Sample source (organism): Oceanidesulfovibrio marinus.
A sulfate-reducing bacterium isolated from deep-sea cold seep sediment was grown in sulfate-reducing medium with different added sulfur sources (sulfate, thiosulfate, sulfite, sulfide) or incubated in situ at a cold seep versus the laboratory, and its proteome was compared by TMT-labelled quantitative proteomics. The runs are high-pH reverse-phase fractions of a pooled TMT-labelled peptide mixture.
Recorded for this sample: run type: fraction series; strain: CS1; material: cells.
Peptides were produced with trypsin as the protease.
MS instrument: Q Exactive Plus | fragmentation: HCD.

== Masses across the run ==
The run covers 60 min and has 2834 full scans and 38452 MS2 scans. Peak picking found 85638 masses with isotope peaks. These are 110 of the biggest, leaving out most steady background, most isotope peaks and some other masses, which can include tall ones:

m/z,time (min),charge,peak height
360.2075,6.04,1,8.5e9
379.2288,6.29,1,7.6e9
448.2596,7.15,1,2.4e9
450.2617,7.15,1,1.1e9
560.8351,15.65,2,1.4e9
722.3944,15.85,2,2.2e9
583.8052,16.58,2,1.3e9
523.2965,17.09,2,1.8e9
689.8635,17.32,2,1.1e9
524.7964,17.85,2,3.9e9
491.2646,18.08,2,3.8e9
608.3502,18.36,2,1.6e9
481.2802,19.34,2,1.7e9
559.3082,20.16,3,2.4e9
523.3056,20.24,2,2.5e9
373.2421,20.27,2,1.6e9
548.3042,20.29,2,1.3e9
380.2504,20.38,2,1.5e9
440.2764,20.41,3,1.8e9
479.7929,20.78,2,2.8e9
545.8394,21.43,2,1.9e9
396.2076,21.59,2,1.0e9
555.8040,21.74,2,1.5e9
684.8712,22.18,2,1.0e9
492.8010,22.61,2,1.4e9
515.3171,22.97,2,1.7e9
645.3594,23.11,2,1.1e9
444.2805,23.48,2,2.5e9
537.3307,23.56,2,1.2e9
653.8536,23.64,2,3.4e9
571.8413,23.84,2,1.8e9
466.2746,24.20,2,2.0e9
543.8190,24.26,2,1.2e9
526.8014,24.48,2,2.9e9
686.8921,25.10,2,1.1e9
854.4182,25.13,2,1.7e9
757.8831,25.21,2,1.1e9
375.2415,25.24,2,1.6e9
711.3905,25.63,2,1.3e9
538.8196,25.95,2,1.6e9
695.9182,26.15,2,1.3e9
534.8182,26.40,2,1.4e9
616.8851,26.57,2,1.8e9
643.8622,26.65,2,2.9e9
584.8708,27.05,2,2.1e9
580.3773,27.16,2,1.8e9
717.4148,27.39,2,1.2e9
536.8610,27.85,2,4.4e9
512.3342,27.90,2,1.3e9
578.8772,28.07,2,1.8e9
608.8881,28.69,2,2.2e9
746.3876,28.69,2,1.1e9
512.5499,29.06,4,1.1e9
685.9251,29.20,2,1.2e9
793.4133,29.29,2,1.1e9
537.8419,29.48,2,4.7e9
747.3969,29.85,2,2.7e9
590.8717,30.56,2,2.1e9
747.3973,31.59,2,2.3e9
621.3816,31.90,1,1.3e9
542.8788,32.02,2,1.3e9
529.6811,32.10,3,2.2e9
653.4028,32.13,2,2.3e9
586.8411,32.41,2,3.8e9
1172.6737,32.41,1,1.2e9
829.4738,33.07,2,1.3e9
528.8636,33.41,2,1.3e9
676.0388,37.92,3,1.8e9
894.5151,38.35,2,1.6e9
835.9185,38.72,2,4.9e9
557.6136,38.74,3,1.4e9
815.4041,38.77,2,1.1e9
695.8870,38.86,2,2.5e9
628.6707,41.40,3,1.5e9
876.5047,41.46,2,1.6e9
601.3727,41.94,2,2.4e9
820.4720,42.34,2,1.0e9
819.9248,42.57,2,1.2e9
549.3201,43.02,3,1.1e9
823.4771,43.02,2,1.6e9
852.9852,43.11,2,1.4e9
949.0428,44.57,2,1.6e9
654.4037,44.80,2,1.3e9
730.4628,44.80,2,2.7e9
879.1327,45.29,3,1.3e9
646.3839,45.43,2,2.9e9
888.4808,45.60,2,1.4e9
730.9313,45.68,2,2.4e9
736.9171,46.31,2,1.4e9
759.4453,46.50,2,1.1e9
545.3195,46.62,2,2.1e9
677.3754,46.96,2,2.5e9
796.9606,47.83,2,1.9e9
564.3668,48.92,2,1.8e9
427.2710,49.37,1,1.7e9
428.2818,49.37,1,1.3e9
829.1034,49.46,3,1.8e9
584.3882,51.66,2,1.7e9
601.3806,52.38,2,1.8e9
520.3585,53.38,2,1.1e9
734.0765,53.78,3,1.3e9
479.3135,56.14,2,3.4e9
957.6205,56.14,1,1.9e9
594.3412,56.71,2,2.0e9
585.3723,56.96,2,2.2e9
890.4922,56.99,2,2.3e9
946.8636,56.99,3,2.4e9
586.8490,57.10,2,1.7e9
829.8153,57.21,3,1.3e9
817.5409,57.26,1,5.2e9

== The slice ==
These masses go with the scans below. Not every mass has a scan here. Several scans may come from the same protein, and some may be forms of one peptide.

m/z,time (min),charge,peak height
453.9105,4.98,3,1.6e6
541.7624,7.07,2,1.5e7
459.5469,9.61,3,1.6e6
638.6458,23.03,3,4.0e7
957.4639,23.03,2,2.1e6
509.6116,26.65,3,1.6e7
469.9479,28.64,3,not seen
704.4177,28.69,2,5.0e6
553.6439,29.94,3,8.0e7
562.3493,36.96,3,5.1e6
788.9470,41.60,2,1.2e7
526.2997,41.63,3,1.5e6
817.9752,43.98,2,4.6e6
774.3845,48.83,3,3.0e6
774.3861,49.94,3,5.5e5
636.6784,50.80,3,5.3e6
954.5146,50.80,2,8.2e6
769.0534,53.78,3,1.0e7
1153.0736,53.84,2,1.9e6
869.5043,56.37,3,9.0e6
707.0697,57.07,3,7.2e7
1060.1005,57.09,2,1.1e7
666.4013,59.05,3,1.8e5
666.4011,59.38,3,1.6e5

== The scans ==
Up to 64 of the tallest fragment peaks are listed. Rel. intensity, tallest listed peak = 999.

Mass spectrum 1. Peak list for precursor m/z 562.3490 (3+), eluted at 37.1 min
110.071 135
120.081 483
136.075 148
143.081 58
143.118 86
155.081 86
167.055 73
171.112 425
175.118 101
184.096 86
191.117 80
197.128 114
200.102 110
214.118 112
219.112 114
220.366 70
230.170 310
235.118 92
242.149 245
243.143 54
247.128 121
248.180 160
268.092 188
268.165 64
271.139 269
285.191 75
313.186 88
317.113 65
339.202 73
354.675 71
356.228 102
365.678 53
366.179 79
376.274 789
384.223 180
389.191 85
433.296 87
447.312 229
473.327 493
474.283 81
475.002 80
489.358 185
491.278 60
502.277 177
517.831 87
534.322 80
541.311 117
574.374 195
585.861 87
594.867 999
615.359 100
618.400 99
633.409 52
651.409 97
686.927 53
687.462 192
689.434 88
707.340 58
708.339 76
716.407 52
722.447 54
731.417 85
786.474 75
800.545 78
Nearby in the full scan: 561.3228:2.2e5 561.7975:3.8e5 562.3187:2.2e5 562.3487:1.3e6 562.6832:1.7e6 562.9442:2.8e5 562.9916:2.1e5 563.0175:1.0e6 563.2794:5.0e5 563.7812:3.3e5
Ion assignments: 110.071 [imm. H], 143.081 [AA internal], 143.118 [a2+], 155.081 [PG internal], 171.112 [b2+], 200.102 [GAA internal], 214.118 [AAA internal], 230.170 [intact tag], 235.118 [PH internal], 242.149 [b3+], 268.165 [IPG internal], 271.139 [GAAA internal], 285.191 [a4+], 313.186 [b4+], 339.202 [AIPG internal], 356.228 [a5+], 376.274 [y1+], 384.223 [b5+], 389.191 [PGPH internal], 473.327 [y2+], 502.277 [PGPHL internal], 517.831 [y7++], 574.374 [y3+], 585.861 [y9-H2O++], 594.867 [y9++], 615.359 [PGPHLL internal], 651.409 [y10++], 686.927 [y11++], 687.462 [y4+], 722.447 [y12++], 786.474 [y14++], 800.545 [y5+]
Ranking:
1. LGAAAIPGPHLLTPK[TMT6plex] (confidence 99%)
From: Acyl-CoA synthetase (E8L03_16655, A0ABX6NL35)

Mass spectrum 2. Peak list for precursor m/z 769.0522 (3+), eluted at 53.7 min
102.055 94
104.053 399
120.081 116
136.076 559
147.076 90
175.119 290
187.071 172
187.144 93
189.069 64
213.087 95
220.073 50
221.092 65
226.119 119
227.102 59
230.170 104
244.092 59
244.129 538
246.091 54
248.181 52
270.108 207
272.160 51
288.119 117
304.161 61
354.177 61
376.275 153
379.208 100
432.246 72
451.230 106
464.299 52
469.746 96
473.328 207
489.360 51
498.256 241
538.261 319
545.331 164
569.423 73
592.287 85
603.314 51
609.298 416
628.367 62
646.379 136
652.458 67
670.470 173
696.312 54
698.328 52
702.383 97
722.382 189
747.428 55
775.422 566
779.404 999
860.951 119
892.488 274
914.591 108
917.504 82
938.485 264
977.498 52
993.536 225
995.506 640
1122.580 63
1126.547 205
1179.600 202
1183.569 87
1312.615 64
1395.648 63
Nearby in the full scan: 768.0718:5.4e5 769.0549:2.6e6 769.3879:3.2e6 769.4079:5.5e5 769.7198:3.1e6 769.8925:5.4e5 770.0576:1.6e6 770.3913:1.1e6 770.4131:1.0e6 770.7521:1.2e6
Ion assignments: 102.055 [imm. E], 104.053 [imm. M], 120.081 [imm. F], 136.076 [imm. Y], 175.119 [y1+], 187.071 [GE internal], 189.069 [GM internal], 221.092 [YG internal], 226.119 [y3++], 230.170 [intact tag], 246.091 [GMG internal], 270.108 [GET-H2O internal], 272.160 [TLG internal], 288.119 [GET internal], 304.161 [y2+], 432.246 [b2+], 451.230 [y3+], 538.261 [y4+], 545.331 [b3+], 609.298 [y5+], 628.367 [b4-H2O+], 646.379 [b4+], 722.382 [y6+], 747.428 [a5+], 775.422 [b5+], 779.404 [y7+], 892.488 [y8+], 938.485 [b6+], 977.498 [b7-H2O+], 993.536 [y9+], 995.506 [b7+], 1122.580 [y10+], 1126.547 [b8+], 1179.600 [y11+], 1183.569 [b9+], 1312.615 [b10+], 1395.648 [b11-H2O+]
Ranking:
1. [TMT6plex]-AMLTEYGMGETLGLASFER (confidence 99%)
From: ATP-dependent zinc metalloprotease FtsH (ftsH, A0A6P1ZDY7)

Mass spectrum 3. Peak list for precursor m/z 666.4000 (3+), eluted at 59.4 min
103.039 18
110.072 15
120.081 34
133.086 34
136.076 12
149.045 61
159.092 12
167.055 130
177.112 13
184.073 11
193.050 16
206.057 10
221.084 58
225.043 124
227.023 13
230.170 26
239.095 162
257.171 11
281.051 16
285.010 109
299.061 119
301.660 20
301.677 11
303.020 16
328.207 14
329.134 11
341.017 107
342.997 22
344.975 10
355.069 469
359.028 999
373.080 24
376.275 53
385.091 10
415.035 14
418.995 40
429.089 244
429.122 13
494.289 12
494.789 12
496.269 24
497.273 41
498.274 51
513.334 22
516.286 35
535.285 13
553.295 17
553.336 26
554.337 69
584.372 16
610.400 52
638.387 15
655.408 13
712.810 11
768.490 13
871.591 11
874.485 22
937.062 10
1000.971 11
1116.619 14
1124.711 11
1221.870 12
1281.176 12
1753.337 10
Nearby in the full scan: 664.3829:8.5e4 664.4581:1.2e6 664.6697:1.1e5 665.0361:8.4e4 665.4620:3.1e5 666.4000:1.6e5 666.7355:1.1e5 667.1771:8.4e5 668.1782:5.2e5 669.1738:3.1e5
Ion assignments: 110.072 [imm. H], 120.081 [imm. F], 230.170 [intact tag], 257.171 [y2++], 328.207 [y4++], 376.275 [y1+], 513.334 [y2+], 584.372 [y3+], 638.387 [y4-NH3+], 655.408 [y4+], 768.490 [y5+], 874.485 [b6+], 1116.619 [b8+]
Ranking:
1. [TMT6plex]-FTPDALLEILAAHK[TMT6plex] (confidence 90%)
From: Acyl-CoA synthetase (E8L03_16655, A0ABX6NL35)

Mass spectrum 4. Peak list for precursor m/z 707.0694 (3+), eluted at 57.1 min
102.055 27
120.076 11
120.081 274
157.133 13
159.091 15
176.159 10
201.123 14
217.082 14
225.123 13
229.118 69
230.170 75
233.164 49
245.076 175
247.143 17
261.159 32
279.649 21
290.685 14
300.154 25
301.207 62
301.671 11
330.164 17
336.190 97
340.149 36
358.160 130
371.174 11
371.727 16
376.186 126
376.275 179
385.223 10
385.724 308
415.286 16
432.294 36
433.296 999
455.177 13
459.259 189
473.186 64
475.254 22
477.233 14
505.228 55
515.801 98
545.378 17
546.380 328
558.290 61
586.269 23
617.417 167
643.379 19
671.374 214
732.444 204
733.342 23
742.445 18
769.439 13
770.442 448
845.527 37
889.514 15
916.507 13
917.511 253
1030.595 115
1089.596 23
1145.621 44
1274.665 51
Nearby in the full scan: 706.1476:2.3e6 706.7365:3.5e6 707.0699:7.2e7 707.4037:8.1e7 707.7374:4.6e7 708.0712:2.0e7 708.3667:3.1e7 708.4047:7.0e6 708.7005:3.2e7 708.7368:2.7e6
Ion assignments: 102.055 [imm. E], 120.081 [imm. F], 201.123 [ID-CO internal], 217.082 [DE-CO internal], 229.118 [ID internal], 230.170 [intact tag], 233.164 [FI-CO internal], 245.076 [DE internal], 247.143 [VF internal], 261.159 [FI internal], 300.154 [LDA internal], 301.207 [b1+], 340.149 [IDE-H2O internal], 358.160 [IDE internal], 371.174 [PC[Carbamidomethyl]I internal], 376.186 [FID internal], 376.275 [y1+], 415.286 [y2-H2O+], 433.296 [y2+], 473.186 [DELD internal], 475.254 [VFID internal], 505.228 [FIDE internal], 546.380 [y3+], 558.290 [b3+], 617.417 [y4+], 643.379 [a4+], 671.374 [b4+], 732.444 [y5+], 742.445 [a5+], 770.442 [b5+], 845.527 [y6+], 889.514 [a6+], 917.511 [b6+], 1030.595 [b7+], 1089.596 [y8+], 1145.621 [b8+], 1274.665 [b9+]
Ranking:
1. [TMT6plex]-APC[Carbamidomethyl]IVFIDELDAIGK[TMT6plex] (confidence 99%)
From: ATP-dependent zinc metalloprotease FtsH (ftsH, A0A6P1ZDY7)

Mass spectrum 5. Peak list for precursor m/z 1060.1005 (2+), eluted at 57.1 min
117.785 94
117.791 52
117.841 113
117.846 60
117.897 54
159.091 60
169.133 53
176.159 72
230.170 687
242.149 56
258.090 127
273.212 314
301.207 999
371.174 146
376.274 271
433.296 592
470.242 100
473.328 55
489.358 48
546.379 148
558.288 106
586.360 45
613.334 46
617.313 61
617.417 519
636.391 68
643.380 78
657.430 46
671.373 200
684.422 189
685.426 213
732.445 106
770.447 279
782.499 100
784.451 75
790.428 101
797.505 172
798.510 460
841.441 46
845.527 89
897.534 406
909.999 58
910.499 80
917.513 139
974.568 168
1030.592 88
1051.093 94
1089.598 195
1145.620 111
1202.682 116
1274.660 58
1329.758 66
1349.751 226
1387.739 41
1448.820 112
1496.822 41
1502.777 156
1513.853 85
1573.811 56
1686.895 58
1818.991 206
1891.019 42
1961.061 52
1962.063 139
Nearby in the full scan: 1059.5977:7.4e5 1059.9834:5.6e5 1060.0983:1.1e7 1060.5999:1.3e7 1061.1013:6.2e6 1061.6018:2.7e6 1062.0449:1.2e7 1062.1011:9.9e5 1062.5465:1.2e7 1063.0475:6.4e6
Same neutral mass as scan 4, in a different charge state and at about the same time. The peaks in common include that scan's b9+, y1+, y2+, y3+, y4+, y5+, y6+ and y8+.
Ion assignments: 230.170 [intact tag], 242.149 [AIG internal], 258.090 [PC[Carbamidomethyl] internal], 273.212 [a1+], 301.207 [b1+], 371.174 [PC[Carbamidomethyl]I internal], 376.274 [y1+], 433.296 [y2+], 470.242 [PC[Carbamidomethyl]IV internal], 546.379 [y3+], 558.288 [b3+], 617.313 [PC[Carbamidomethyl]IVF internal], 617.417 [y4+], 643.380 [a4+], 671.373 [b4+], 732.445 [y5+], 770.447 [b5+], 845.527 [y6+], 909.999 [y14++], 910.499 [y14++ 13C], 917.513 [b6+], 974.568 [y7+], 1030.592 [b7+], 1051.093 [parent-H2O++], 1089.598 [y8+], 1145.620 [b8+], 1202.682 [y9+], 1274.660 [b9+], 1349.751 [y10+], 1387.739 [b10+], 1448.820 [y11+], 1502.777 [b11+], 1573.811 [b12+], 1686.895 [b13+], 1818.991 [y14+]
Ranking:
1. [TMT6plex]-APC[Carbamidomethyl]IVFIDELDAIGK[TMT6plex] (confidence 99%)
From: ATP-dependent zinc metalloprotease FtsH (ftsH, A0A6P1ZDY7)

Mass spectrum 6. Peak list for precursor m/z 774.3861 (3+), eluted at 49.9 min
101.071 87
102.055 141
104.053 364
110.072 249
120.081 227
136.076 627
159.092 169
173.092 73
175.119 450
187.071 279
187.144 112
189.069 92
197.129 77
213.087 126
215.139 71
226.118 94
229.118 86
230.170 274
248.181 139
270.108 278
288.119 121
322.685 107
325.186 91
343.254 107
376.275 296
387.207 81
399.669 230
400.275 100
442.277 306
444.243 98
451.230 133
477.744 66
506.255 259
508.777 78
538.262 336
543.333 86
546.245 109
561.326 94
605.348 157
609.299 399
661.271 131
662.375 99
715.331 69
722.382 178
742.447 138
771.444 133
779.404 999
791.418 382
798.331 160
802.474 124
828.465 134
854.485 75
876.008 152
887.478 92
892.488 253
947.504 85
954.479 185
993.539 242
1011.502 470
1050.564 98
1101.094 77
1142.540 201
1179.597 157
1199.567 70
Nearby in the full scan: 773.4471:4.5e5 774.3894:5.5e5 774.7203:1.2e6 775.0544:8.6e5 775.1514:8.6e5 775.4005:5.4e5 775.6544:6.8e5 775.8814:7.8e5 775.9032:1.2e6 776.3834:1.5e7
Against scan 2, the neutral mass is about 16.00 Da heavier. Recurring here: scan 2's y3++, y4+, y5+, y6+, y7+, y8+, y9+ and y11+. Shifted by that mass: that scan's b3+ to 561.326, b4+ to 662.375, b5+ to 791.418, b6+ to 954.479, b7+ to 1011.502.
Ion assignments: 102.055 [imm. E], 104.053 [imm. M], 120.081 [imm. F], 136.076 [imm. Y], 175.119 [y1+], 187.071 [GE internal], 187.144 [LT-CO internal], 189.069 [GM internal], 197.129 [LT-H2O internal], 215.139 [LT internal], 226.118 [y3++], 230.170 [intact tag], 270.108 [GET-H2O internal], 288.119 [GET internal], 451.230 [y3+], 538.262 [y4+], 561.326 [b3+], 609.299 [y5+], 662.375 [b4+], 722.382 [y6+], 779.404 [y7+], 791.418 [b5+], 892.488 [y8+], 947.504 [b7-CH4SO+], 954.479 [b6+], 993.539 [y9+], 1011.502 [b7+], 1142.540 [b8+], 1179.597 [y11+], 1199.567 [b9+]
Ranking:
1. [TMT6plex]-AM[Oxidation]LTEYGMGETLGLASFER (confidence 99%)
From: ATP-dependent zinc metalloprotease FtsH (ftsH, A0A6P1ZDY7)

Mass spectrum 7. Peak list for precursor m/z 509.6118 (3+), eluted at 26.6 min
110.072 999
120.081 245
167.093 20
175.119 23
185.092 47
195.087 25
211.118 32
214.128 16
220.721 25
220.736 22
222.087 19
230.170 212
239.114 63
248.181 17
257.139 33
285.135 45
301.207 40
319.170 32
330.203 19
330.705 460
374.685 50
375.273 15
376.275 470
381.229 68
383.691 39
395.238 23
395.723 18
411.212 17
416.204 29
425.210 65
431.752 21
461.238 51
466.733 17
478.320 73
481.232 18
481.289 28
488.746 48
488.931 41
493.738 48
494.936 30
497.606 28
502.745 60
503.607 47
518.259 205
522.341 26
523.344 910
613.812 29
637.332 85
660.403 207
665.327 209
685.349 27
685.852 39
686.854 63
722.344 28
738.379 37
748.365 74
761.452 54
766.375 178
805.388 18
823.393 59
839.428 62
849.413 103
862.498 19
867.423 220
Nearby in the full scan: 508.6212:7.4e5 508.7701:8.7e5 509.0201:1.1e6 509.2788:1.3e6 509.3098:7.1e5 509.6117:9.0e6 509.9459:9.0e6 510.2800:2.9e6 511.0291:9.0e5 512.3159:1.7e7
Ion assignments: 110.072 [imm. H], 120.081 [imm. F], 211.118 [TH-CO internal], 230.170 [intact tag], 239.114 [TH internal], 257.139 [HF-CO internal], 285.135 [HF internal], 301.207 [b1+], 330.705 [y3++], 376.275 [y1+], 381.229 [y4++], 431.752 [y5++], 461.238 [b2+], 493.738 [b7-H2O++], 502.745 [b7++], 503.607 [parent-H2O+++], 518.259 [b3+], 523.344 [y2+], 613.812 [y8++], 637.332 [a4+], 660.403 [y3+], 665.327 [b4+], 738.379 [a5+], 748.365 [b5-H2O+], 761.452 [y4+], 766.375 [b5+], 839.428 [a6+], 849.413 [b6-H2O+], 862.498 [y5+], 867.423 [b6+]
Ranking:
1. [TMT6plex]-AC[Carbamidomethyl]GFTTHFK[TMT6plex] (confidence 99%)
From: Pyridoxamine 5'-phosphate oxidase family protein (E8L03_11725, A0ABX6NHM3)

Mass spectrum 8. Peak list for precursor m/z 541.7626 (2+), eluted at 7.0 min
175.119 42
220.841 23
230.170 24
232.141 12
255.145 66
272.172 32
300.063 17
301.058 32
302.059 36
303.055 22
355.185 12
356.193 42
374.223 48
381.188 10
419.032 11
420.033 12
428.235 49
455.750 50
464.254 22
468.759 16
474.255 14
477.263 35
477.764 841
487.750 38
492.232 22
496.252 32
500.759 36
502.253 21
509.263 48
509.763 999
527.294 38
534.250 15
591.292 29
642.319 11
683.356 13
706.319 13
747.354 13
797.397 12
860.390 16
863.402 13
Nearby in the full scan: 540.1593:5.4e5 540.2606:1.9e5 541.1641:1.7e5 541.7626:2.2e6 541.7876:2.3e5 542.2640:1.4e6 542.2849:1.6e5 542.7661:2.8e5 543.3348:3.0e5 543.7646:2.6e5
Ion assignments: 175.119 [y1+], 230.170 [intact tag], 255.145 [y2-NH3+], 272.172 [y2+], 428.235 [b2-CH4SO+], 492.232 [b2+], 509.763 [parent-CH4SO++], 591.292 [y5+], 706.319 [y6+], 747.354 [b5-CH4SO+]
Ranking:
1. [TMT6plex]-M[Oxidation]DGFDPR (confidence 60%)
From: ATP-dependent zinc metalloprotease FtsH (ftsH, A0A6P1ZDY7), if the peptide is right

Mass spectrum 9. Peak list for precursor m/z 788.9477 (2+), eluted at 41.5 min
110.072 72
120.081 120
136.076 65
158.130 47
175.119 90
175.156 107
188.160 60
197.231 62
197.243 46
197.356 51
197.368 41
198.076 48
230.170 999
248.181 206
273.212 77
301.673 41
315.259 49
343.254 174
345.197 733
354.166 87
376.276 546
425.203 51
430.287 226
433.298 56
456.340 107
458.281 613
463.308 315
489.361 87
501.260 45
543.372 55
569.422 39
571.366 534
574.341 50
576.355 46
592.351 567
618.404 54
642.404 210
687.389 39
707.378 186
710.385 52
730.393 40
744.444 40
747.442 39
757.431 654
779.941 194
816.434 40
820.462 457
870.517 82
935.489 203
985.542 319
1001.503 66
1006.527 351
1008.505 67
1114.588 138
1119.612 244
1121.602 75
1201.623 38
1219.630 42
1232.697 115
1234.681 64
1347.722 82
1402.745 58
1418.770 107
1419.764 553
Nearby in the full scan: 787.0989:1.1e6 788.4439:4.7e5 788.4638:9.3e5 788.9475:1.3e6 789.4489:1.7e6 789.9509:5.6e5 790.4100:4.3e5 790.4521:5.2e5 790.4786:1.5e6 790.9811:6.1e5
Ion assignments: 230.170 [intact tag], 345.197 [b1+], 376.276 [y1+], 430.287 [a2+], 458.281 [b2+], 463.308 [y2+], 543.372 [a3+], 571.366 [b3+], 574.341 [y3-H2O+], 592.351 [y3+], 642.404 [b4+], 707.378 [y4+], 757.431 [b5+], 779.941 [parent-H2O++], 820.462 [y5+], 870.517 [b6+], 935.489 [y6+], 985.542 [b7+], 1006.527 [y7+], 1114.588 [b8+], 1119.612 [y8+], 1201.623 [b9+], 1232.697 [y9+]
Ranking:
1. [TMT6plex]-DIIADLDESK[TMT6plex] (confidence 99%)
From: Flagellar hook-length control protein FliK (E8L03_07845, A0ABX6NGW7)

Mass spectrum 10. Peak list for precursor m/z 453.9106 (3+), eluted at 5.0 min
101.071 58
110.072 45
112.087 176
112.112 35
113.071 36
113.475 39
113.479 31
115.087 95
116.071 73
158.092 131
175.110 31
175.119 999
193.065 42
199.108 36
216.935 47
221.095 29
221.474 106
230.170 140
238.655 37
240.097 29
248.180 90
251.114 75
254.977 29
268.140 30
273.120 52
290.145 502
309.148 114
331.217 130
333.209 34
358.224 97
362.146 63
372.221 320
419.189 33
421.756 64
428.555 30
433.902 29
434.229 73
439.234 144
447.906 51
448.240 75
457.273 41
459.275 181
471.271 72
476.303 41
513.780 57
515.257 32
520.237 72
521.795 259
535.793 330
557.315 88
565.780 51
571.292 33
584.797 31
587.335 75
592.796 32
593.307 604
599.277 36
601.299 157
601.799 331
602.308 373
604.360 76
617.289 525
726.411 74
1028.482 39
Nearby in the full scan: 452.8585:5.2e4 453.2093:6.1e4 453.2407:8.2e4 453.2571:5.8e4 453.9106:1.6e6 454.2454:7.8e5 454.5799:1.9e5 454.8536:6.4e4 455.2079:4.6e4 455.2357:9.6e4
Ion assignments: 101.071 [imm. Q], 112.087 [imm. R-NH3], 158.092 [y1-NH3+], 175.119 [y1+], 199.108 [PT internal], 230.170 [intact tag], 273.120 [y2-NH3+], 290.145 [y2+], 309.148 [y5++], 331.217 [b1+], 372.221 [b4++], 419.189 [y3+], 447.906 [parent-H2O+++], 448.240 [parent-NH3+++], 459.275 [b2+], 471.271 [b6++], 515.257 [y8++], 520.237 [y4+], 535.793 [b7++], 584.797 [b8-NH3++], 587.335 [b3+], 593.307 [b8++], 599.277 [y5-H2O+], 617.289 [y5+], 726.411 [b4-NH3+]
Ranking:
1. [TMT6plex]-TQQRPTEDR (confidence 99%)
From: ATP-dependent zinc metalloprotease FtsH (ftsH, A0A6P1ZDY7)

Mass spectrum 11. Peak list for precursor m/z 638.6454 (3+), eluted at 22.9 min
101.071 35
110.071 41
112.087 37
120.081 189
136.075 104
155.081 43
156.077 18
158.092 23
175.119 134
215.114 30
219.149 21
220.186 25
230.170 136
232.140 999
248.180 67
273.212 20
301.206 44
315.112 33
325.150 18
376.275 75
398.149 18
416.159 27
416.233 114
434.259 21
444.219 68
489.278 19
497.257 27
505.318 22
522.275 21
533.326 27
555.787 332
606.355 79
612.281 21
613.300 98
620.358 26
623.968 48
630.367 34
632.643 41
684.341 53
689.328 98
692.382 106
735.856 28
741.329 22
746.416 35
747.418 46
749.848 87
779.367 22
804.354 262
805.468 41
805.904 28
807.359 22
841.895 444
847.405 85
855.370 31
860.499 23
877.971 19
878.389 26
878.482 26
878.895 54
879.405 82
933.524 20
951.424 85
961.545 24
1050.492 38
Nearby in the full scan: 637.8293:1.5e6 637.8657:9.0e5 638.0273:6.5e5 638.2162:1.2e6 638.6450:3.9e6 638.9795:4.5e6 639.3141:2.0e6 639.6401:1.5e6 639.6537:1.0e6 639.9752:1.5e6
Ion assignments: 112.087 [imm. R-NH3], 120.081 [imm. F], 136.075 [imm. Y], 158.092 [y1-NH3+], 175.119 [y1+], 215.114 [y2-NH3+], 230.170 [intact tag], 232.140 [y2+], 273.212 [a1+], 301.206 [b1+], 416.233 [b2+], 444.219 [y4+], 555.787 [y9++], 613.300 [y10++], 632.643 [parent-H2O+++], 684.341 [y6-NH3+], 689.328 [b5+], 735.856 [b11++], 741.329 [y13-NH3++], 749.848 [y13++], 804.354 [b6+], 807.359 [y14++], 841.895 [b13++], 847.405 [y7-NH3+], 951.424 [b7+], 1050.492 [b8+]
Ranking:
1. [TMT6plex]-ADGTDDFVYTRPDGR (confidence 99%)
From: Acyl-CoA synthetase (E8L03_16655, A0ABX6NL35)

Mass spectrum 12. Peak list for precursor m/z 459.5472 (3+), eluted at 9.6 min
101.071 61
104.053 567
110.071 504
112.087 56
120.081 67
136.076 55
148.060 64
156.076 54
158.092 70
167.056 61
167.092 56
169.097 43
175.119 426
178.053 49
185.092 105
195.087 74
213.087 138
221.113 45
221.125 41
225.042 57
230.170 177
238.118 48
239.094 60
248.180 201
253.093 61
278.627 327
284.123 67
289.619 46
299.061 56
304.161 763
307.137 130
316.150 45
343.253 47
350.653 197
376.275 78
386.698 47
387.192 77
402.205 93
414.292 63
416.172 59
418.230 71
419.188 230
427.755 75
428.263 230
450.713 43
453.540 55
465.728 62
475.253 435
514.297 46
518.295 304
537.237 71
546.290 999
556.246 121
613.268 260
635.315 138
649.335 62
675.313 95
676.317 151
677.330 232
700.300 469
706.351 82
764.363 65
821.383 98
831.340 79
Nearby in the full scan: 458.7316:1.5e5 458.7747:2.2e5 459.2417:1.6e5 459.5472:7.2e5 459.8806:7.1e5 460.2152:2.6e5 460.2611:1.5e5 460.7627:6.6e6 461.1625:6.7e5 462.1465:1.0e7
Ion assignments: 104.053 [imm. M], 110.071 [imm. H], 112.087 [imm. R-NH3], 158.092 [y1-NH3+], 167.092 [GH-CO internal], 175.119 [y1+], 195.087 [GH internal], 230.170 [intact tag], 253.093 [HD internal], 278.627 [y4++], 304.161 [y2+], 307.137 [y5++], 350.653 [y6++], 416.172 [y7++], 418.230 [b2+], 419.188 [y3+], 453.540 [parent-H2O+++], 475.253 [b3+], 518.295 [a4+], 537.237 [b9++], 546.290 [b4+], 556.246 [y4+], 613.268 [y5+], 649.335 [a5+], 677.330 [b5+], 700.300 [y6+], 764.363 [b6+], 821.383 [b7+], 831.340 [y7+]
Ranking:
1. [TMT6plex]-GMGAMSGHDER (confidence 99%)
From: ATP-dependent zinc metalloprotease FtsH (ftsH, A0A6P1ZDY7)

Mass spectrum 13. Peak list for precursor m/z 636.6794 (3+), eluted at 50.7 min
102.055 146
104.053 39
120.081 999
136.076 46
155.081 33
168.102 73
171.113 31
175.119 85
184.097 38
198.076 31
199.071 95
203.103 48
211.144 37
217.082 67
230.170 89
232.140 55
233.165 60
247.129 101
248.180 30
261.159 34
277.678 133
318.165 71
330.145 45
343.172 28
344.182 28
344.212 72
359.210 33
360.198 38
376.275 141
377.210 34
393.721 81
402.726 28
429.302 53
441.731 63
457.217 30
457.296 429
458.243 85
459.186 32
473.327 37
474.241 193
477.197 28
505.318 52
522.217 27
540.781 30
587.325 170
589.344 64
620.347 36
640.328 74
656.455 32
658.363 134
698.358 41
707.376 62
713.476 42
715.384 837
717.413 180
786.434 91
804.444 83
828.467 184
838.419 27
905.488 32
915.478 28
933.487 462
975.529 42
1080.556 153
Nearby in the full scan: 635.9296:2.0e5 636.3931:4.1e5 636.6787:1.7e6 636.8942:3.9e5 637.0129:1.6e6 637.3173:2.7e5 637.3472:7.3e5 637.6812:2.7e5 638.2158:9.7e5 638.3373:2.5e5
Ion assignments: 102.055 [imm. E], 120.081 [imm. F], 136.076 [imm. Y], 171.113 [LG internal], 175.119 [y1+], 199.071 [SE-H2O internal], 211.144 [IP internal], 217.082 [SE internal], 230.170 [intact tag], 232.140 [y2+], 233.165 [FL-CO internal], 261.159 [FL internal], 343.172 [y3-NH3+], 344.212 [b1+], 360.198 [y3+], 429.302 [a2+], 457.217 [y4-NH3+], 457.296 [b2+], 474.241 [y4+], 477.197 [PYSE internal], 587.325 [y5+], 658.363 [y6+], 698.358 [y7-NH3+], 715.384 [y7+], 717.413 [b4+], 786.434 [b5-H2O+], 804.444 [b5+], 828.467 [y8+], 905.488 [a6+], 915.478 [b6-H2O+], 933.487 [b6+], 975.529 [y9+], 1080.556 [b7+]
Ranking:
1. [TMT6plex]-NIPYSEFLGALNQGR (confidence 99%)
From: ATP-dependent zinc metalloprotease FtsH (ftsH, A0A6P1ZDY7)

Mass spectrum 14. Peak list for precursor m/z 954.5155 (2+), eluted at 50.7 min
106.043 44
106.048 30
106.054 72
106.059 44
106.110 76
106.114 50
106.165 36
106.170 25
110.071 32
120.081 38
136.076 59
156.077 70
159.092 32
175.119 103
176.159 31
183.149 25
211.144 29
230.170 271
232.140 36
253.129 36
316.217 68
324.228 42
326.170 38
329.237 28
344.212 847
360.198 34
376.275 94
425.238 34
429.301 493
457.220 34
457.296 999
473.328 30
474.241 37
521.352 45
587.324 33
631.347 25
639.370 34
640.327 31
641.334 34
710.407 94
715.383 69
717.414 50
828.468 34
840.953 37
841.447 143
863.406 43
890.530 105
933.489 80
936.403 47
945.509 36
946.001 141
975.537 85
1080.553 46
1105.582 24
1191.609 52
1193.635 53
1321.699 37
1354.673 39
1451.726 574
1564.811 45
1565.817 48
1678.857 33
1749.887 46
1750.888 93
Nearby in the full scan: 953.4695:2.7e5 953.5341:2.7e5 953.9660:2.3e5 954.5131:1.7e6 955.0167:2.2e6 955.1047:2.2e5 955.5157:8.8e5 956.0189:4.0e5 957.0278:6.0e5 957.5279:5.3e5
Same neutral mass as scan 13, at another charge and at about the same time. The peaks in common include scan 13's y1+, y2+, y3+, y4+, y5+, y7+, y8+ and y9+.
Ion assignments: 120.081 [imm. F], 136.076 [imm. Y], 175.119 [y1+], 183.149 [IP-CO internal], 211.144 [IP internal], 230.170 [intact tag], 232.140 [y2+], 316.217 [a1+], 344.212 [b1+], 360.198 [y3+], 429.301 [a2+], 457.296 [b2+], 474.241 [y4+], 587.324 [y5+], 641.334 [y6-NH3+], 715.383 [y7+], 717.414 [b4+], 828.468 [y8+], 933.489 [b6+], 945.509 [parent-H2O++], 946.001 [parent-NH3++], 975.537 [y9+], 1080.553 [b7+], 1191.609 [y11+], 1193.635 [b8+], 1321.699 [b10+], 1354.673 [y12+], 1451.726 [y13+], 1564.811 [y14+], 1565.817 [y14+ 13C]
Ranking:
1. [TMT6plex]-NIPYSEFLGALNQGR (confidence 99%)
From: ATP-dependent zinc metalloprotease FtsH (ftsH, A0A6P1ZDY7)

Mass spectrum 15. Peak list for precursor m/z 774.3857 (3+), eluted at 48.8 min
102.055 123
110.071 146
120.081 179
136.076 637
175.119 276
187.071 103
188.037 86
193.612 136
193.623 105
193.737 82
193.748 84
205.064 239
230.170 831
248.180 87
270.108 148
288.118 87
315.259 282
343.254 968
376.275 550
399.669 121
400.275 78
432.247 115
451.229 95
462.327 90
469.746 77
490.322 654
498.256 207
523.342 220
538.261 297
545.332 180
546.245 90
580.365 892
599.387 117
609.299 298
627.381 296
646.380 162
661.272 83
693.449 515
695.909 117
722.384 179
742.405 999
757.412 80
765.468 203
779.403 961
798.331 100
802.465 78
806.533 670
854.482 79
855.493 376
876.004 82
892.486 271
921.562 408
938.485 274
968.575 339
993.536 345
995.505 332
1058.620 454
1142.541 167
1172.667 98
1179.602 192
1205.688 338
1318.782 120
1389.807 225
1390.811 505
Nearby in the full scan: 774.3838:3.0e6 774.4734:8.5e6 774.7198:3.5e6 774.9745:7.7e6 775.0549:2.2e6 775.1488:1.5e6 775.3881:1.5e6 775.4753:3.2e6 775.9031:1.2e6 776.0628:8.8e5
Same precursor as scan 6. A modification may sit on another residue here, which would move the fragments between the two sites. Recurring here: scan 6's y3+, y4+, y5+, y6+, y7+, y8+, y9+ and y11+.
Ion assignments: 102.055 [imm. E], 120.081 [imm. F], 136.076 [imm. Y], 175.119 [y1+], 230.170 [intact tag], 270.108 [GET-H2O internal], 288.118 [GET internal], 432.247 [b2+], 451.229 [y3+], 538.261 [y4+], 545.332 [b3+], 609.299 [y5+], 646.380 [b4+], 722.384 [y6+], 757.412 [b5-H2O+], 779.403 [y7+], 892.486 [y8+], 938.485 [b6+], 993.536 [y9+], 995.505 [b7+], 1142.541 [b8+], 1179.602 [y11+]
Ranking:
1. [TMT6plex]-AMLTEYGM[Oxidation]GETLGLASFER (confidence 99%)
From: ATP-dependent zinc metalloprotease FtsH (ftsH, A0A6P1ZDY7)
Further peaks fit a co-eluting peptide: [TMT6plex]-LFHDIIGFK[TMT6plex]/2 at m/z 774.47, with 376.275 [y1+], 490.322 [b2+], 523.342 [y2+], 580.365 [y3+], 627.381 [b3+], 693.449 [y4+], 742.405 [b4+], 806.533 [y5+], 855.493 [b5+], 921.562 [y6+], 968.575 [b6+], 1058.620 [y7+], 1172.667 [b8+], 1205.688 [y8+]

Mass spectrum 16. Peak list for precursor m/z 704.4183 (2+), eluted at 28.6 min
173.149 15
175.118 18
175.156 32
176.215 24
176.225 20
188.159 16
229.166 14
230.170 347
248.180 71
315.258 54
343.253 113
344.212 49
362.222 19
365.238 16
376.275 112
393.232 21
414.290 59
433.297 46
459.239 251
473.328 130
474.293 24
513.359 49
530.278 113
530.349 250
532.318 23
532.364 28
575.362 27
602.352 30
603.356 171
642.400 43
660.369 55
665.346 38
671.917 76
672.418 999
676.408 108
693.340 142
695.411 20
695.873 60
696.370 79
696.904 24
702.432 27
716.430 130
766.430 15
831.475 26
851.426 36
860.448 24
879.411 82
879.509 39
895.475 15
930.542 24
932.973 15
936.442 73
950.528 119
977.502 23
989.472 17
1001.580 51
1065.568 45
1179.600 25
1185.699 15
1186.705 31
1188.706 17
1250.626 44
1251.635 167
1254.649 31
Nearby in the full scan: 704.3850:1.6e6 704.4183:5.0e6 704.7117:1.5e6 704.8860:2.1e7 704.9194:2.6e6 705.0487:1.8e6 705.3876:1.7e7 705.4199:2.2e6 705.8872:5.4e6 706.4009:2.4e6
Ion assignments: 230.170 [intact tag], 315.258 [a1+], 343.253 [b1+], 376.275 [y1+], 414.290 [b2+], 433.297 [y2+], 513.359 [b3+], 532.364 [y3+], 642.400 [b4+], 672.418 [parent-CH4SO++], 695.411 [parent-H2O++], 702.432 [y5-CH4SO+], 766.430 [y5+], 831.475 [y6-CH4SO+], 895.475 [y6+], 930.542 [y7-CH4SO+], 1001.580 [y8-CH4SO+]
Ranking:
1. [TMT6plex]-IAVESM[Oxidation]VGK[TMT6plex] (confidence 90%)
From: Pyridoxamine 5'-phosphate oxidase family protein (E8L03_11725, A0ABX6NHM3)
Further peaks fit a co-eluting peptide: [TMT6plex]-NDAYWGPK[TMT6plex]/2 at m/z 704.89, with 459.239 [b2+], 473.328 [y2+], 530.278 [b3+], 530.349 [y3+], 693.340 [b4+], 716.430 [y4+], 936.442 [b6+], 950.528 [y6+]

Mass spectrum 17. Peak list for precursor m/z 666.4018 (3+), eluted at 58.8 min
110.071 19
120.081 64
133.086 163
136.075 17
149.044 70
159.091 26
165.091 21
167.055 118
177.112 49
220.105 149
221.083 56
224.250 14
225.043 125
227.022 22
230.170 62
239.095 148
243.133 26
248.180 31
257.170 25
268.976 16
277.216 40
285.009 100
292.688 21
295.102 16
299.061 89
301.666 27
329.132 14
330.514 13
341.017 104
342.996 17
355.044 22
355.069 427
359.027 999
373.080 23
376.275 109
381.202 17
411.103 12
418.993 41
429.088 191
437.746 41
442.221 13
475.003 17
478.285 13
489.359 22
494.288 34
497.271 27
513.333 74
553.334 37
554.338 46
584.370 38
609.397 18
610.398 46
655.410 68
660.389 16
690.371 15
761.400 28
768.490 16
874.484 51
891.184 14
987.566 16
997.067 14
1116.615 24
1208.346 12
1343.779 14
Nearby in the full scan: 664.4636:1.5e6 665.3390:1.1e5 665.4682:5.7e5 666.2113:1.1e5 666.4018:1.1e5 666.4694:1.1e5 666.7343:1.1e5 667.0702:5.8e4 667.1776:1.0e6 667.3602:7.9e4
The same precursor as scan 3. Shared peaks include scan 3's b6+, b8+, y1+, y2+, y2++, y3+, y4+ and y5+.
Ion assignments: 110.071 [imm. H], 120.081 [imm. F], 230.170 [intact tag], 257.170 [y2++], 292.688 [y3++], 376.275 [y1+], 478.285 [b2+], 513.333 [y2+], 584.370 [y3+], 655.410 [y4+], 660.389 [parent-H2O+++], 690.371 [b4+], 761.400 [b5+], 768.490 [y5+], 874.484 [b6+], 987.566 [b7+], 1116.615 [b8+]
Ranking:
1. [TMT6plex]-FTPDALLEILAAHK[TMT6plex] (confidence 90%)
From: Acyl-CoA synthetase (E8L03_16655, A0ABX6NL35)

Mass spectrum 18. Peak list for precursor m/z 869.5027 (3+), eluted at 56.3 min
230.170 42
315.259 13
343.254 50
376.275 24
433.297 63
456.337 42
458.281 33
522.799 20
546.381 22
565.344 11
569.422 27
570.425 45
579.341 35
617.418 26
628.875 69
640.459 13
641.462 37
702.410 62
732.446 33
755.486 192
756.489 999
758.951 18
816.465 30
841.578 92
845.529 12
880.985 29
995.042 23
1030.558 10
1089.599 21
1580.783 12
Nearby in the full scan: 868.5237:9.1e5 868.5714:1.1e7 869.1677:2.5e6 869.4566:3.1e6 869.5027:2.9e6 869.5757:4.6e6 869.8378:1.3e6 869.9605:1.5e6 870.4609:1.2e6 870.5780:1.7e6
Ion assignments: 230.170 [intact tag], 376.275 [y1+], 433.297 [y2+], 522.799 [b5++], 546.381 [y3+], 579.341 [b6++], 617.418 [y4+], 628.875 [b7++], 702.410 [b8++], 732.446 [y5+], 758.951 [b9++], 816.465 [b10++], 845.529 [y6+], 880.985 [b11++], 995.042 [b13++], 1030.558 [b14++], 1089.599 [y8+]
Ranking:
1. [TMT6plex]-EK[TMT6plex]APC[Carbamidomethyl]IVFIDELDAIGK[TMT6plex] with an M+1 precursor (confidence 99%)
From: ATP-dependent zinc metalloprotease FtsH (ftsH, A0A6P1ZDY7)

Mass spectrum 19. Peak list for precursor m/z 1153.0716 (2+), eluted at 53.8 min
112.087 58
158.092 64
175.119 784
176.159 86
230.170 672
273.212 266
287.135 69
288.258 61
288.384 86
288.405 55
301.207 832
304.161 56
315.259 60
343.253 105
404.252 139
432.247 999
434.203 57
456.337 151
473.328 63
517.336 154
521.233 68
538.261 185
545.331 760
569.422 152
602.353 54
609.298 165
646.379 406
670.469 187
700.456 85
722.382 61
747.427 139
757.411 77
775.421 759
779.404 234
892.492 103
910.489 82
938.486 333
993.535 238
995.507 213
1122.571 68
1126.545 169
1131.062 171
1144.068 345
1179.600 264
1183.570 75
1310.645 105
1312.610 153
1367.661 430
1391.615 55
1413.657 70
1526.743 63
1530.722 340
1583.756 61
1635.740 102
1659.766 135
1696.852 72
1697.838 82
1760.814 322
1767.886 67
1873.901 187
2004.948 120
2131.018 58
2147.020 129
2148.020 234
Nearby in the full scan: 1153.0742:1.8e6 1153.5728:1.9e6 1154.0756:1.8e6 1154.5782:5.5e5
Same neutral mass as scan 2, at another charge and at about the same time. Shared peaks include that scan's y4+, y5+, y6+, y7+, y8+, y9+, y10+ and y11+.
Ion assignments: 112.087 [imm. R-NH3], 158.092 [y1-NH3+], 175.119 [y1+], 230.170 [intact tag], 273.212 [a1+], 287.135 [y2-NH3+], 301.207 [b1+], 304.161 [y2+], 404.252 [a2+], 432.247 [b2+], 434.203 [y3-NH3+], 517.336 [a3+], 521.233 [y4-NH3+], 538.261 [y4+], 545.331 [b3+], 609.298 [y5+], 646.379 [b4+], 722.382 [y6+], 747.427 [a5+], 757.411 [b5-H2O+], 775.421 [b5+], 779.404 [y7+], 892.492 [y8+], 910.489 [a6+], 938.486 [b6+], 993.535 [y9+], 995.507 [b7+], 1122.571 [y10+], 1126.545 [b8+], 1144.068 [parent-H2O++], 1179.600 [y11+], 1183.570 [b9+], 1310.645 [y12+], 1312.610 [b10+], 1367.661 [y13+], 1413.657 [b11+], 1526.743 [b12+], 1530.722 [y14+], 1583.756 [b13+], 1659.766 [y15+], 1696.852 [b14+], 1760.814 [y16+], 1767.886 [b15+], 1873.901 [y17+], 2004.948 [y18+], 2131.018 [b18+]
Ranking:
1. [TMT6plex]-AMLTEYGMGETLGLASFER (confidence 99%)
From: ATP-dependent zinc metalloprotease FtsH (ftsH, A0A6P1ZDY7)

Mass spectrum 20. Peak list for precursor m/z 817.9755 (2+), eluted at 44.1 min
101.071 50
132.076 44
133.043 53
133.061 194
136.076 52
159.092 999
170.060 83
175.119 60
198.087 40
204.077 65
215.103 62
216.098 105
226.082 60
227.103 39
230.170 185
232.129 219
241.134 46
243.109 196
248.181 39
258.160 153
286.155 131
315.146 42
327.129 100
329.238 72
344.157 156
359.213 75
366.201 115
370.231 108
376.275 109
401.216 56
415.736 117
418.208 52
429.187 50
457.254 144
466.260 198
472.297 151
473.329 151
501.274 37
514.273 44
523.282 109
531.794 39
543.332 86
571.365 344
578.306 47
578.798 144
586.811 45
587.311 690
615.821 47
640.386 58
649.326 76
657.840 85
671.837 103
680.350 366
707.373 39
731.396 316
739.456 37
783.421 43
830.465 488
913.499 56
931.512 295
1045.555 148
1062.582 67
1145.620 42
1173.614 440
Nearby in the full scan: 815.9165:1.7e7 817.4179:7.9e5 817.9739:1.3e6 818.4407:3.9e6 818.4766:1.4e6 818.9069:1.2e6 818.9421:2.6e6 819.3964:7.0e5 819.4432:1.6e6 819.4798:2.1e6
Ion assignments: 136.076 [imm. Y], 230.170 [intact tag], 329.238 [b1+], 376.275 [y1+], 473.329 [y2+], 543.332 [b3+]
Ranking:
1. [TMT6plex]-VVDYVDELPK[TMT6plex] (confidence 55%)
From: Acyl-CoA synthetase (E8L03_16655, A0ABX6NL35), if the peptide is right

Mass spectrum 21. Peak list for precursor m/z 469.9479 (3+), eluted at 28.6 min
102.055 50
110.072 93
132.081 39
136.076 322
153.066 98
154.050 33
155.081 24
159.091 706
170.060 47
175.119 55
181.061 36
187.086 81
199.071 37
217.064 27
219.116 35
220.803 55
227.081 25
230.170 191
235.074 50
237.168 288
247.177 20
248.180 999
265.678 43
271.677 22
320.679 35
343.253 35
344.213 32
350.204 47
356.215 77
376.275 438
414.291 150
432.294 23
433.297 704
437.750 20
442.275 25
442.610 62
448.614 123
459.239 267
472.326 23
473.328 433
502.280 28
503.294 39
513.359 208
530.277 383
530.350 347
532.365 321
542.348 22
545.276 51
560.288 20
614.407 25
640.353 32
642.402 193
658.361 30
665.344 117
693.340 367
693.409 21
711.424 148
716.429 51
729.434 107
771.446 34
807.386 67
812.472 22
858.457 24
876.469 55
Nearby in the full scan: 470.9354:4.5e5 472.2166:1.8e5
Same neutral mass as scan 16, in a different charge state and at about the same time. Shared peaks include scan 16's b1+, b2+, b3+, b4+, y1+, y2+ and y3+.
Ion assignments: 102.055 [imm. E], 230.170 [intact tag], 343.253 [b1+], 376.275 [y1+], 414.291 [b2+], 433.297 [y2+], 448.614 [parent-CH4SO+++], 513.359 [b3+], 532.365 [y3+], 614.407 [a4+], 642.402 [b4+], 711.424 [b5-H2O+], 729.434 [b5+], 812.472 [b6-CH4SO+], 858.457 [b6-H2O+], 876.469 [b6+]
Ranking:
1. [TMT6plex]-IAVESM[Oxidation]VGK[TMT6plex] (confidence 99%)
From: Pyridoxamine 5'-phosphate oxidase family protein (E8L03_11725, A0ABX6NHM3)
Further peaks fit a co-eluting peptide: [TMT6plex]-NDAYWGPK[TMT6plex]/3 at m/z 470.26, with 459.239 [b2+], 473.328 [y2+], 530.277 [b3+], 530.350 [y3+], 693.340 [b4+], 716.429 [y4+]

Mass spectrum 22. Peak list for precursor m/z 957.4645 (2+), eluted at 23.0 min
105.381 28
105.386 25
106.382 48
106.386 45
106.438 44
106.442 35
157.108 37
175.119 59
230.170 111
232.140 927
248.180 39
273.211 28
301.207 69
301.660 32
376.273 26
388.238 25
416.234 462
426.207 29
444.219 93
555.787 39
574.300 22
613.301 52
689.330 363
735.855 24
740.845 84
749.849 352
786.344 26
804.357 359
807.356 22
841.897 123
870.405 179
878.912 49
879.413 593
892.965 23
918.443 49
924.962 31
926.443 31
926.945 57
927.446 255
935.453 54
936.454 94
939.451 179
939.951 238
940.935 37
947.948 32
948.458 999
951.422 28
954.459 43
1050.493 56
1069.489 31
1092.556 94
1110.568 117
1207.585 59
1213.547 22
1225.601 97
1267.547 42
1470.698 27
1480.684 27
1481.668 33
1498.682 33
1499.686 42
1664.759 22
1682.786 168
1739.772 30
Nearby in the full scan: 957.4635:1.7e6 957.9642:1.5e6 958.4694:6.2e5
The same neutral mass as scan 11, at another charge and at about the same time. Recurring here: scan 11's b13++, y1+, y2+, y4+, y9++, y10++, y13++ and y14++.
Ion assignments: 157.108 [y1-H2O+], 175.119 [y1+], 230.170 [intact tag], 232.140 [y2+], 273.211 [a1+], 301.207 [b1+], 388.238 [a2+], 416.234 [b2+], 426.207 [y4-H2O+], 444.219 [y4+], 555.787 [y9++], 574.300 [b4+], 613.301 [y10++], 689.330 [b5+], 735.855 [b11++], 740.845 [y13-H2O++], 749.849 [y13++], 786.344 [b6-H2O+], 804.357 [b6+], 807.356 [y14++], 841.897 [b13++], 870.405 [b14++], 948.458 [parent-H2O++], 951.422 [b7+], 1050.493 [b8+], 1092.556 [y9-H2O+], 1110.568 [y9+], 1207.585 [y10-H2O+], 1213.547 [b9+], 1225.601 [y10+], 1470.698 [b11+], 1480.684 [y13-H2O+], 1481.668 [y13-NH3+], 1498.682 [y13+], 1499.686 [y13+ 13C], 1664.759 [b13-H2O+], 1682.786 [b13+]
Ranking:
1. [TMT6plex]-ADGTDDFVYTRPDGR (confidence 99%)
From: Acyl-CoA synthetase (E8L03_16655, A0ABX6NL35)

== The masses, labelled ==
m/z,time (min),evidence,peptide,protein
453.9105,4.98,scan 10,[TMT6plex]-TQQRPTEDR,ftsH
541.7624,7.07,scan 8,[TMT6plex]-M[Oxidation]DGFDPR (uncertain),"ftsH, if the peptide is right"
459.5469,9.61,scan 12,[TMT6plex]-GMGAMSGHDER,ftsH
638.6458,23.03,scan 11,[TMT6plex]-ADGTDDFVYTRPDGR,Acyl-CoA synthetase (A0ABX6NL35)
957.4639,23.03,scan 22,[TMT6plex]-ADGTDDFVYTRPDGR,Acyl-CoA synthetase (A0ABX6NL35)
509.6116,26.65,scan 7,[TMT6plex]-AC[Carbamidomethyl]GFTTHFK[TMT6plex],Pyridoxamine 5'-phosphate oxidase family protein (A0ABX6NHM3)
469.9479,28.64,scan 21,[TMT6plex]-IAVESM[Oxidation]VGK[TMT6plex],Pyridoxamine 5'-phosphate oxidase family protein (A0ABX6NHM3)
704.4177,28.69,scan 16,[TMT6plex]-IAVESM[Oxidation]VGK[TMT6plex],Pyridoxamine 5'-phosphate oxidase family protein (A0ABX6NHM3)
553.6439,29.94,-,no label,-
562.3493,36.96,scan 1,LGAAAIPGPHLLTPK[TMT6plex],Acyl-CoA synthetase (A0ABX6NL35)
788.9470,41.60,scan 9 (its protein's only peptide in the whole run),[TMT6plex]-DIIADLDESK[TMT6plex],Flagellar hook-length control protein FliK (A0ABX6NGW7) (rests on one peptide)
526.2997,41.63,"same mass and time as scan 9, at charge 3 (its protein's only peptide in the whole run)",[TMT6plex]-DIIADLDESK[TMT6plex],Flagellar hook-length control protein FliK (A0ABX6NGW7) (rests on one peptide)
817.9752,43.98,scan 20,[TMT6plex]-VVDYVDELPK[TMT6plex] (uncertain),"Acyl-CoA synthetase (A0ABX6NL35), if the peptide is right"
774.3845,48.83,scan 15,[TMT6plex]-AMLTEYGM[Oxidation]GETLGLASFER,ftsH
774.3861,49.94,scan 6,[TMT6plex]-AM[Oxidation]LTEYGMGETLGLASFER,ftsH
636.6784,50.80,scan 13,[TMT6plex]-NIPYSEFLGALNQGR,ftsH
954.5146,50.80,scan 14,[TMT6plex]-NIPYSEFLGALNQGR,ftsH
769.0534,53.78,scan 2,[TMT6plex]-AMLTEYGMGETLGLASFER,ftsH
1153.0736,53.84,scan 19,[TMT6plex]-AMLTEYGMGETLGLASFER,ftsH
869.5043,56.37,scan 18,[TMT6plex]-EK[TMT6plex]APC[Carbamidomethyl]IVFIDELDAIGK[TMT6plex] with an M+1 precursor,ftsH
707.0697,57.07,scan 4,[TMT6plex]-APC[Carbamidomethyl]IVFIDELDAIGK[TMT6plex],ftsH
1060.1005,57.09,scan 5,[TMT6plex]-APC[Carbamidomethyl]IVFIDELDAIGK[TMT6plex],ftsH
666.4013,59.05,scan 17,[TMT6plex]-FTPDALLEILAAHK[TMT6plex],Acyl-CoA synthetase (A0ABX6NL35)
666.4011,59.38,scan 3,[TMT6plex]-FTPDALLEILAAHK[TMT6plex],Acyl-CoA synthetase (A0ABX6NL35)

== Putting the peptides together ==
- Scans 1, 3, 11, 17 and 22: 3 peptides of Acyl-CoA synthetase (E8L03_16655, A0ABX6NL35). These scans cover residues 106-120, 177-191 and 275-288 of its 553 residues. Scan 20 may belong here too.
- Scans 2, 4, 5, 6, 10, 12, 13, 14, 15, 18 and 19: 6 peptides of ATP-dependent zinc metalloprotease FtsH (ftsH, A0A6P1ZDY7). These scans cover residues 33-47, 265-281, 284-294, 470-478 and 524-542 of its 652 residues. Scan 8 may belong here too.
- Scans 7, 16 and 21: 2 peptides of Pyridoxamine 5'-phosphate oxidase family protein (E8L03_11725, A0ABX6NHM3). These scans cover residues 86-94 and 142-150 of its 159 residues.